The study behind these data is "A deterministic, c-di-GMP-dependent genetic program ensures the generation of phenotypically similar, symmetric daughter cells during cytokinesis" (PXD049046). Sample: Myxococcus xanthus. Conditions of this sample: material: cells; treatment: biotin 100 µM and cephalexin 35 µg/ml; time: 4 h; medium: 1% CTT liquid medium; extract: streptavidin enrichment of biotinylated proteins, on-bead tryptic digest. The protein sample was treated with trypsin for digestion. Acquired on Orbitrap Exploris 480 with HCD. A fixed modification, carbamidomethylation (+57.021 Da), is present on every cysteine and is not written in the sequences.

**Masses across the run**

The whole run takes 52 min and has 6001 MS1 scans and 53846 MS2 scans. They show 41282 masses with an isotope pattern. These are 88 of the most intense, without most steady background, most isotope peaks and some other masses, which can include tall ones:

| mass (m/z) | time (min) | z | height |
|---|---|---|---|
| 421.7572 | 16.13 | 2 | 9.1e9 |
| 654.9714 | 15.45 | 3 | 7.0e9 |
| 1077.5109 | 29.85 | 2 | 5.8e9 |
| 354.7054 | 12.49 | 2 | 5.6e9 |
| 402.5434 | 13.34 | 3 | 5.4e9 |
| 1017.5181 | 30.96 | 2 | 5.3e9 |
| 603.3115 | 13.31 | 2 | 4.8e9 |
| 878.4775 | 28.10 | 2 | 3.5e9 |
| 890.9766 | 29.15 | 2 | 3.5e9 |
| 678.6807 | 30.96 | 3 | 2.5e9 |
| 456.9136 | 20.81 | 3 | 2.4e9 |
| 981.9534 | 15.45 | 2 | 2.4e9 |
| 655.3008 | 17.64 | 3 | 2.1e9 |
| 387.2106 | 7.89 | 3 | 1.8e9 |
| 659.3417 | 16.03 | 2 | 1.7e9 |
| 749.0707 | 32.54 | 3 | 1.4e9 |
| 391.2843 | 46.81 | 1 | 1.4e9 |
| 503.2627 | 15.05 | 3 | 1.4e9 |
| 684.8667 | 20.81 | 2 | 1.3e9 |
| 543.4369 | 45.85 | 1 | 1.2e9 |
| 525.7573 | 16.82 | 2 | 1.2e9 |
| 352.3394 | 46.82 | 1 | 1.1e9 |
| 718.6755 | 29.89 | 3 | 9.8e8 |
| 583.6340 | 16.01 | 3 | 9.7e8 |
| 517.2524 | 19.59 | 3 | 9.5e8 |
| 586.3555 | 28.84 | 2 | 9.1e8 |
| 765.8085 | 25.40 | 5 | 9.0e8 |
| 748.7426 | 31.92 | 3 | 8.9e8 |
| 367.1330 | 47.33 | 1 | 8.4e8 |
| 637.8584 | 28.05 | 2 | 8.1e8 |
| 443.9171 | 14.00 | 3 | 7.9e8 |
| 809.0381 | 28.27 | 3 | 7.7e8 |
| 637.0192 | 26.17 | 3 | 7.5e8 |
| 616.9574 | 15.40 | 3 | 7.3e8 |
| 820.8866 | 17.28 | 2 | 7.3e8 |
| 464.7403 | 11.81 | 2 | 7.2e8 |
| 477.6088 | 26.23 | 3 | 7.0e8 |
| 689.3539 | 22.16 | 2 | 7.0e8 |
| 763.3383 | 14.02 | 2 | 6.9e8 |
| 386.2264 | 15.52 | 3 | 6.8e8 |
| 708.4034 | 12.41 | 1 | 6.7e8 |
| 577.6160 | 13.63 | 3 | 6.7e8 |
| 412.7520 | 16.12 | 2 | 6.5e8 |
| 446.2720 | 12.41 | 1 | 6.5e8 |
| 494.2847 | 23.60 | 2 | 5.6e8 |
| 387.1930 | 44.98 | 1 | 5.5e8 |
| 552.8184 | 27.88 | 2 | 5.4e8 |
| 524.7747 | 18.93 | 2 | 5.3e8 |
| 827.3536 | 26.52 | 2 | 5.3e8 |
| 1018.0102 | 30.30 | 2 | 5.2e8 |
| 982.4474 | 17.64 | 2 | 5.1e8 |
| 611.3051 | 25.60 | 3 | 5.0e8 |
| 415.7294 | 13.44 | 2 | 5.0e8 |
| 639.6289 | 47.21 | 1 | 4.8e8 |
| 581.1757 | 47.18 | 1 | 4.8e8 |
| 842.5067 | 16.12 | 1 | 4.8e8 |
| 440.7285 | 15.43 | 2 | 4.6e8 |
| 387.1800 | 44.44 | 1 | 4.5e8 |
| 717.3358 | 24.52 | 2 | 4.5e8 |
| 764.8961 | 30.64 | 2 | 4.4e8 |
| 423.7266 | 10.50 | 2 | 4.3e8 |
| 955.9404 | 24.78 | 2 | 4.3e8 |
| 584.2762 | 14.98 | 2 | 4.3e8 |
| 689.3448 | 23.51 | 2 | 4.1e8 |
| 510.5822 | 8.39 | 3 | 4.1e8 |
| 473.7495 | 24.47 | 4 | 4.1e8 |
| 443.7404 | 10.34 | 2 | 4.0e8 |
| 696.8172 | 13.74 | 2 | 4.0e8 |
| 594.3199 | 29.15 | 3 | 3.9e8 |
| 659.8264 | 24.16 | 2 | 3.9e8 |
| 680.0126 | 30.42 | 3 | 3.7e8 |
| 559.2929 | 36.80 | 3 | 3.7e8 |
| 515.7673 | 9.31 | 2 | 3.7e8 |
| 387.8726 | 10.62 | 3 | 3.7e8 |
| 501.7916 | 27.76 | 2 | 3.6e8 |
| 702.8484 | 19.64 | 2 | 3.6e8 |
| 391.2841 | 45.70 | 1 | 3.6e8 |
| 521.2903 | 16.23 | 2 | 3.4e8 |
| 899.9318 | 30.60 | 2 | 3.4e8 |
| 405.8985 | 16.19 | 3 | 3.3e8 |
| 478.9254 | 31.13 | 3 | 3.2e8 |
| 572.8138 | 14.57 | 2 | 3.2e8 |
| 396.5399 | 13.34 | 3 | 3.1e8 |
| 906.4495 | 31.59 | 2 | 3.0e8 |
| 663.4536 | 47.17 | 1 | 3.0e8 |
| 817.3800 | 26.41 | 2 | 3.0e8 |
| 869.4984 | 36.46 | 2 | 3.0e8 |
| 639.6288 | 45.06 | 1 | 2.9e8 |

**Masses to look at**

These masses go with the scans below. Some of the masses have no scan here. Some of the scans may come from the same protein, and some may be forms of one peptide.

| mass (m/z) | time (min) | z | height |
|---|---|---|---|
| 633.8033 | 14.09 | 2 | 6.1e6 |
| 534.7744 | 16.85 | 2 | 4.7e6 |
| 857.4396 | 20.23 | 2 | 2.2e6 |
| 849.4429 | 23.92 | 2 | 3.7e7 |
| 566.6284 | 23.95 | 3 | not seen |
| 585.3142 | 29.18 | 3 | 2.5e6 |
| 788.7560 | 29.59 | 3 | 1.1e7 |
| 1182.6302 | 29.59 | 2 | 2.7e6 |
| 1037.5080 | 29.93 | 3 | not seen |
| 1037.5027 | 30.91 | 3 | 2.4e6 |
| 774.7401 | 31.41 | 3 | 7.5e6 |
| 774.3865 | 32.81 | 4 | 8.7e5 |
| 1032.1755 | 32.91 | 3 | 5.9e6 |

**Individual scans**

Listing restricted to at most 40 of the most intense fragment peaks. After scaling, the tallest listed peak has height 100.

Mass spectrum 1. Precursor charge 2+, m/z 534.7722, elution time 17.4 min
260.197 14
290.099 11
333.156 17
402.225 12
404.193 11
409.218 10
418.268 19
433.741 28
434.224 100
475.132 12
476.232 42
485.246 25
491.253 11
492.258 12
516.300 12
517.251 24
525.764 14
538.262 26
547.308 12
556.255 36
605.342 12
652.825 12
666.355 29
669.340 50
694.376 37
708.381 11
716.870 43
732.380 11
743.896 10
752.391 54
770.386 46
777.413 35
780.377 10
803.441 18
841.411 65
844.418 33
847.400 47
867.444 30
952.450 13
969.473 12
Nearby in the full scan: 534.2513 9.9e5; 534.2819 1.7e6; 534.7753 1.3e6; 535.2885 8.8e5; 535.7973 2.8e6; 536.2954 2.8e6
Identified fragments: 260.197: y2, 418.268: y4, 476.232: y8-H2O²⁺, 525.764: p-H2O²⁺, 547.308: y5, 694.376: y6, 777.413: y7-CH4SO, 841.411: y7, 952.450: y8-NH3, 969.473: y8
Best hit: VQM[Oxidation]FETGIK, 0.99
Source protein: ATP synthase subunit beta (atpD, Q1CX36)

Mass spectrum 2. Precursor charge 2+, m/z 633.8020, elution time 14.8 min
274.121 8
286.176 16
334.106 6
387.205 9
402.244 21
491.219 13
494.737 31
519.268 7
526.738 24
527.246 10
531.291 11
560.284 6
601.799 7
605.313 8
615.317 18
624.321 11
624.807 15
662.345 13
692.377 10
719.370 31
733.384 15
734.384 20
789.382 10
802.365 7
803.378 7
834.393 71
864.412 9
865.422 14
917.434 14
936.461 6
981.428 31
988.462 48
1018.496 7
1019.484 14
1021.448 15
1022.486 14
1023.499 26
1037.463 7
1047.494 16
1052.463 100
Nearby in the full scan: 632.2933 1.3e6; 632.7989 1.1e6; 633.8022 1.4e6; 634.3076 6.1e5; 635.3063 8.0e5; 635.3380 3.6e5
Identified fragments: 286.176: b3, 334.106: internal AM[Oxidation]D, 402.244: y4, 491.219: y9²⁺, 494.737: y10-CH4SO²⁺, 526.738: y10²⁺, 531.291: y5, 601.799: p-CH4SO²⁺, 615.317: y6-NH3, 719.370: y7, 834.393: y8, 917.434: y9-CH4SO, 981.428: y9, 988.462: y10-CH4SO, 1052.463: y10
Best hit: TIAM[Oxidation]DSTEGLGR, 0.99
Source protein: ATP synthase subunit beta (atpD, Q1CX36)

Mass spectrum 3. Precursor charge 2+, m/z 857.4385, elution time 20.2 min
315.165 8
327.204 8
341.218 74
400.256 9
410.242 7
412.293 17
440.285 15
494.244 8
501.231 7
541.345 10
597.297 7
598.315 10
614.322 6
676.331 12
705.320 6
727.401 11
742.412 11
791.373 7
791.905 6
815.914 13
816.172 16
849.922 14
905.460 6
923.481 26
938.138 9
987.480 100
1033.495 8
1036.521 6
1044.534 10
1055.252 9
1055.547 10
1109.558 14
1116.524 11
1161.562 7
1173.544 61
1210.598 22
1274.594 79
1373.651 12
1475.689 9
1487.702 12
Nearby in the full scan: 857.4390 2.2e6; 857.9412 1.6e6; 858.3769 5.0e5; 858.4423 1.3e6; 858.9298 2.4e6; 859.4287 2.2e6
Identified fragments: 315.165: internal NVT, 327.204: internal LNV, 341.218: b3, 400.256: y4, 412.293: a4, 440.285: b4, 494.244: y9²⁺, 676.331: y6, 727.401: b7, 923.481: y9-CH4SO, 987.480: y9, 1116.524: y10, 1173.544: y11, 1210.598: y12-CH4SO, 1274.594: y12, 1373.651: y13, 1487.702: y14
Best hit: ILNVTGEPVDEM[Oxidation]GPVK, 0.99
Source protein: ATP synthase subunit beta (atpD, Q1CX36)

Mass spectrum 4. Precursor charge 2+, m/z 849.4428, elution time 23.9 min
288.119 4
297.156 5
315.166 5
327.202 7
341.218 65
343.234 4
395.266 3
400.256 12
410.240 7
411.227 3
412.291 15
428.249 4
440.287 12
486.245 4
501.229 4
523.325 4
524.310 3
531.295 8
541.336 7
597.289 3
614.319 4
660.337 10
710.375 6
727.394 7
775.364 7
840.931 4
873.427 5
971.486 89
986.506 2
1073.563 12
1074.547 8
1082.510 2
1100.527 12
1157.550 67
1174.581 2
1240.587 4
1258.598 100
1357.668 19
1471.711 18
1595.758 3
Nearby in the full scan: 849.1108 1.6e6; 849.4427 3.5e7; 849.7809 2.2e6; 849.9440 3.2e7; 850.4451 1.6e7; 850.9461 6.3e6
Compared with scan 3, this peptide measures about 15.99 Da lighter. Recurring here: scan 3's b3, b4, b7 and y4. Moved by the same mass, divided by the ion's charge: scan 3's y6 to 660.337, y9 to 971.486, y9²⁺ to 486.245, y10 to 1100.527, y11 to 1157.550.
Identified fragments: 288.119: internal TGE, 297.156: internal NVT-H2O, 315.166: internal NVT, 327.202: internal LNV, 341.218: b3, 343.234: y3, 400.256: y4, 412.291: a4, 428.249: internal LNVT, 440.287: b4, 486.245: y9²⁺, 523.325: b5-H2O, 524.310: b5-NH3, 531.295: y5, 541.336: b5, 660.337: y6, 710.375: b7-NH3, 727.394: b7, 775.364: y7, 840.931: p-NH3²⁺, 971.486: y9, 1082.510: y10-H2O, 1100.527: y10, 1157.550: y11, 1240.587: y12-H2O, 1258.598: y12, 1357.668: y13, 1471.711: y14
Best hit: ILNVTGEPVDEMGPVK, 0.99
Source protein: ATP synthase subunit beta (atpD, Q1CX36)

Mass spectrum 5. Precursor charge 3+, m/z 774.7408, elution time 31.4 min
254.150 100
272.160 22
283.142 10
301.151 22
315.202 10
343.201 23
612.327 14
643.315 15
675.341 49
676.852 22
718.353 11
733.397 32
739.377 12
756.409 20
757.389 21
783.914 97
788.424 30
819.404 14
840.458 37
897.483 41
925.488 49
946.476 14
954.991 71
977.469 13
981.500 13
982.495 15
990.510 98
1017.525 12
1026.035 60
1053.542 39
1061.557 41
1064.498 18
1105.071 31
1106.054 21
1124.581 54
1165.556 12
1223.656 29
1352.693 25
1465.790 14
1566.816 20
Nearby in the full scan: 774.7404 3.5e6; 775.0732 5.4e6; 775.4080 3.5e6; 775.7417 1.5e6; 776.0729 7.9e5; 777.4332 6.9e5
Identified fragments: 254.150: b3-H2O, 272.160: b3, 301.151: y5-NH3²⁺, 315.202: a4, 343.201: b4, 612.327: y11²⁺, 643.315: b7, 675.341: y6, 676.852: y12²⁺, 733.397: y13²⁺, 739.377: b8-NH3, 783.914: y14²⁺, 788.424: y7, 840.458: y15²⁺, 897.483: y16²⁺, 925.488: y8, 946.476: y17-NH3²⁺, 954.991: y17²⁺, 981.500: y18-H2O²⁺, 990.510: y18²⁺, 1017.525: y19-NH3²⁺, 1026.035: y19²⁺, 1053.542: y9, 1061.557: y20²⁺, 1105.071: y21²⁺, 1124.581: y10, 1223.656: y11, 1352.693: y12, 1465.790: y13, 1566.816: y14
Best hit: LSAAADNLTLEVAQHLGENTVR, 0.99
Source protein: ATP synthase subunit beta (atpD, Q1CX36)

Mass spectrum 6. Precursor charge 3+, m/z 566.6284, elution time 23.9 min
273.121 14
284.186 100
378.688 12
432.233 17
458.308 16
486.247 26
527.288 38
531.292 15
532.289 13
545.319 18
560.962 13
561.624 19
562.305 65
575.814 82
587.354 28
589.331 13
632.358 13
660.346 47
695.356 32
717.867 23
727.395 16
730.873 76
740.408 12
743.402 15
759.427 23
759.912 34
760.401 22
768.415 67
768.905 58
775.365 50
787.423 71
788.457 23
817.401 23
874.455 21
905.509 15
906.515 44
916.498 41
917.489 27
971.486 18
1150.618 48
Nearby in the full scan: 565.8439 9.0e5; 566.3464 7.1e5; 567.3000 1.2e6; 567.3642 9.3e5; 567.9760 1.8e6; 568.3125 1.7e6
The same neutral mass as scan 4, at another charge and at about the same time. Shared peaks include scan 4's b7, y5, y6, y7, y9 and y9²⁺.
Identified fragments: 486.247: y9²⁺, 531.292: y5, 560.962: p-NH3³⁺, 660.346: y6, 727.395: b7, 775.365: y7, 905.509: b9-H2O, 971.486: y9
Best hit: ILNVTGEPVDEMGPVK, 0.90
Source protein: ATP synthase subunit beta (atpD, Q1CX36)

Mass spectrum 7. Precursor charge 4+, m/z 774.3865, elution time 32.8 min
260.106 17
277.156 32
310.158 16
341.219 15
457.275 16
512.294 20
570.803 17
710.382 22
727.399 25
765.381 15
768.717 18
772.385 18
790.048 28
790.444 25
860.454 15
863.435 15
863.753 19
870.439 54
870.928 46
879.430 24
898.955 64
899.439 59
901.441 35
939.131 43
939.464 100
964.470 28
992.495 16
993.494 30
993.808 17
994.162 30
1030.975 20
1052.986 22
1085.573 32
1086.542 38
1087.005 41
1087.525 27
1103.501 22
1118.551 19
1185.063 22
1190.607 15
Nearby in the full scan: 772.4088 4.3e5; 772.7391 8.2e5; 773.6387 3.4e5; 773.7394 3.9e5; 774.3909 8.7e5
Identified fragments: 341.219: b3, 512.294: y4, 710.382: b7-NH3, 727.399: b7, 772.385: y10²⁺, 790.048: y18³⁺, 870.439: y12²⁺, 898.955: y13²⁺, 964.470: y14²⁺, 1118.551: y8
Best hit: ILNVTGEPVDEMGPVK[Biotin]AQEYWSIHR, 0.30 / other, 0.70
Source protein: ATP synthase subunit beta (atpD, Q1CX36), if the peptide is right

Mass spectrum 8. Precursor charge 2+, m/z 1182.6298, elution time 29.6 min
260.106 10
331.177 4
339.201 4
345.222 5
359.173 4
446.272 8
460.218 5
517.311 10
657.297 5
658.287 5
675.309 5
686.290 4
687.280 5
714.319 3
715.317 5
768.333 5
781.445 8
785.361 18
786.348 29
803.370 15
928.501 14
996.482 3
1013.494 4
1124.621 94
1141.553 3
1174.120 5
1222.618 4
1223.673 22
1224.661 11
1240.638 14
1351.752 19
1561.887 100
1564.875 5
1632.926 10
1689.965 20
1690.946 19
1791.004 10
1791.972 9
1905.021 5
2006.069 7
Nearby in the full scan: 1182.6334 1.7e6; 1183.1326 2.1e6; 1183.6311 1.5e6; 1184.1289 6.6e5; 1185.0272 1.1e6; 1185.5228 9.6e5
Identified fragments: 260.106: b3, 331.177: a4, 339.201: internal PIQ, 345.222: y3, 359.173: b4, 446.272: y4, 460.218: b5, 517.311: y5, 657.297: b7-H2O, 658.287: b7-NH3, 675.309: b7, 714.319: b8-H2O, 715.317: b8-NH3, 781.445: y13²⁺, 785.361: b9-H2O, 786.348: b9-NH3, 803.370: b9, 928.501: y7, 996.482: b11-NH3, 1013.494: b11, 1124.621: y9, 1141.553: b12, 1174.120: p-NH3²⁺, 1222.618: b13-H2O, 1223.673: y10, 1240.638: b13, 1351.752: y11, 1561.887: y13, 1632.926: y14, 1689.965: y15, 1791.004: y16, 1905.021: y17, 2006.069: y18
Best hit: GMAVTNTGAPIQVPVGK[Biotin]ATLGR, 0.90
Source protein: ATP synthase subunit beta (atpD, Q1CX36)

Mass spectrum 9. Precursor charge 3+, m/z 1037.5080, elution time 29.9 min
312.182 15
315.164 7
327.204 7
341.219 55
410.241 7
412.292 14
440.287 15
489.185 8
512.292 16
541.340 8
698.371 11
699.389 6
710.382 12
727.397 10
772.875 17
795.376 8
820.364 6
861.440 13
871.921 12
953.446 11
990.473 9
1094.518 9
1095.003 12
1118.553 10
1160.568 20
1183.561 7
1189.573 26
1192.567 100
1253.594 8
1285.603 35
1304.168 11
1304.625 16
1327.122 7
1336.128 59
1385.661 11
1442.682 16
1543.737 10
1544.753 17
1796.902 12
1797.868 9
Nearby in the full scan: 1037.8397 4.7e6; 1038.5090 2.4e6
Against scan 3, this peptide measures about 1396.64 Da heavier. The peaks in common include scan 3's b3, b4 and b7. Shifted by that mass, divided by the ion's charge: scan 3's y4 to 1796.902 (y13 here), y9²⁺ to 1192.567 (y18²⁺ here).
Identified fragments: 312.182: y2, 327.204: internal LNV, 341.219: b3, 412.292: a4, 440.287: b4, 512.292: y4, 541.340: b5, 698.371: y5, 710.382: b7-NH3, 727.397: b7, 861.440: y6, 990.473: y7, 1094.518: y16²⁺, 1118.553: y8, 1160.568: y18-CH4SO²⁺, 1183.561: y18-H2O²⁺, 1189.573: y9, 1192.567: y18²⁺, 1253.594: y20-CH4SO²⁺, 1285.603: y20²⁺, 1327.122: y21-H2O²⁺, 1336.128: y21²⁺, 1385.661: y22²⁺, 1442.682: y23²⁺, 1543.737: y10, 1544.753: y10 iso1, 1796.902: y13
Best hit: ILNVTGEPVDEM[Oxidation]GPVK[Biotin]AQEYWSIHR, 0.85 / other, 0.15
Source protein: ATP synthase subunit beta (atpD, Q1CX36)

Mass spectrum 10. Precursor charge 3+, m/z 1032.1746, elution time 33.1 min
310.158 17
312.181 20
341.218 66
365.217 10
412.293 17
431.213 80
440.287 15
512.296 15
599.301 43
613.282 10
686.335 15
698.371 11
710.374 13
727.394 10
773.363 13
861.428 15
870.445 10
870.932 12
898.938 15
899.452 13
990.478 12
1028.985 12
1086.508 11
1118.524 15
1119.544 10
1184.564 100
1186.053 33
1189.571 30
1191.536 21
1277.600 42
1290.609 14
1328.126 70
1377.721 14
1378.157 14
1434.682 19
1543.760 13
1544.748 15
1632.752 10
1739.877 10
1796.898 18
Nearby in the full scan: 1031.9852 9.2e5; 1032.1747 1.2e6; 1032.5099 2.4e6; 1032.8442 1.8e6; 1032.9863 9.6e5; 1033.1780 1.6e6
Against scan 9, the neutral mass is about 16.00 Da lighter. Recurring here: scan 9's y2, y4, y5, y6, y7, y9, y10 and y13. Shifted by that mass, divided by the ion's charge: scan 9's y16²⁺ to 1086.508, y18²⁺ to 1184.564, y20²⁺ to 1277.600, y21²⁺ to 1328.126, y23²⁺ to 1434.682.
Identified fragments: 312.181: y2, 341.218: b3, 412.293: a4, 440.287: b4, 512.296: y4, 698.371: y5, 710.374: b7-NH3, 727.394: b7, 861.428: y6, 870.445: y12²⁺, 898.938: y13²⁺, 990.478: y7, 1028.985: y15²⁺, 1086.508: y16²⁺, 1118.524: y8, 1184.564: y18²⁺, 1189.571: y9, 1277.600: y20²⁺, 1328.126: y21²⁺, 1434.682: y23²⁺, 1543.760: y10, 1739.877: y12, 1796.898: y13
Best hit: ILNVTGEPVDEMGPVK[Biotin]AQEYWSIHR, 0.90
Source protein: ATP synthase subunit beta (atpD, Q1CX36)

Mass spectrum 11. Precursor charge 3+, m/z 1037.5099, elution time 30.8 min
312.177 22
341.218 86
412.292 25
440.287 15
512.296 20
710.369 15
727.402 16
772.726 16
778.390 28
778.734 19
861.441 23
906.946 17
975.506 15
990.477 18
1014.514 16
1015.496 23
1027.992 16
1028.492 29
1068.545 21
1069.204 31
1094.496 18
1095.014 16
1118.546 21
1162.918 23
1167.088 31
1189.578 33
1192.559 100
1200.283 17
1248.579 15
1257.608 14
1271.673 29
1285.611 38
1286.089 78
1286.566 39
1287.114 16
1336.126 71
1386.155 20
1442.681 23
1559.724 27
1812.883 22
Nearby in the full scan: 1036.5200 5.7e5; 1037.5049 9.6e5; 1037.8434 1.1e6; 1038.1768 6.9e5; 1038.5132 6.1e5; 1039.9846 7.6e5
The same precursor as scan 9. A modification may sit on another residue here, which would move the fragments between the two sites. Shared peaks include that scan's y7, y8, y9, y16²⁺, y18²⁺, y20²⁺, y21²⁺ and y23²⁺.
Identified fragments: 312.177: y2, 341.218: b3, 412.292: a4, 440.287: b4, 512.296: y4, 710.369: b7-NH3, 727.402: b7, 861.441: y6, 906.946: y13²⁺, 990.477: y7, 1027.992: y15-H2O²⁺, 1028.492: y15-NH3²⁺, 1094.496: y16²⁺, 1118.546: y8, 1189.578: y9, 1192.559: y18²⁺, 1248.579: y19-NH3²⁺, 1285.611: y20²⁺, 1336.126: y21²⁺, 1442.681: y23²⁺, 1812.883: y13
Best hit: ILNVTGEPVDEMGP[Oxidation]VK[Biotin]AQEYWSIHR, 0.60 / ILNVTGEPVDEM[Oxidation]GPVK[Biotin]AQEYWSIHR, 0.25 / other, 0.15
These differ only in where the modification sits.
Source protein: ATP synthase subunit beta (atpD, Q1CX36)

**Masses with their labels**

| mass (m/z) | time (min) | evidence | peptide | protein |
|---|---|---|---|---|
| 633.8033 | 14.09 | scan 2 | TIAM[Oxidation]DSTEGLGR | atpD |
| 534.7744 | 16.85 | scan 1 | VQM[Oxidation]FETGIK | atpD |
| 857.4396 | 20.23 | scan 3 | ILNVTGEPVDEM[Oxidation]GPVK | atpD |
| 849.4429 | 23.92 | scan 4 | ILNVTGEPVDEMGPVK | atpD |
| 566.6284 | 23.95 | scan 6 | ILNVTGEPVDEMGPVK | atpD |
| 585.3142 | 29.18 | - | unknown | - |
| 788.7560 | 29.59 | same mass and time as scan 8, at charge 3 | GMAVTNTGAPIQVPVGK[Biotin]ATLGR | atpD |
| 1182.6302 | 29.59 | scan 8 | GMAVTNTGAPIQVPVGK[Biotin]ATLGR | atpD |
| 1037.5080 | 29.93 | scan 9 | ILNVTGEPVDEM[Oxidation]GPVK[Biotin]AQEYWSIHR | atpD |
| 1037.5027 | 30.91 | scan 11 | ILNVTGEPVDEMGP[Oxidation]VK[Biotin]AQEYWSIHR (site uncertain) | atpD |
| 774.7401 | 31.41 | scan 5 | LSAAADNLTLEVAQHLGENTVR | atpD |
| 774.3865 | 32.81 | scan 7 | ILNVTGEPVDEMGPVK[Biotin]AQEYWSIHR (only a guess) | atpD, if the peptide is right |
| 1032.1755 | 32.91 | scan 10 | ILNVTGEPVDEMGPVK[Biotin]AQEYWSIHR | atpD |

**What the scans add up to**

- Scans 1, 2, 3, 4, 5, 6, 8, 9, 10 and 11: 6 peptides of ATP synthase subunit beta (atpD, Q1CX36). These scans cover residues 42-122 and 134-142 of its 481 residues. Scan 7 may belong here too.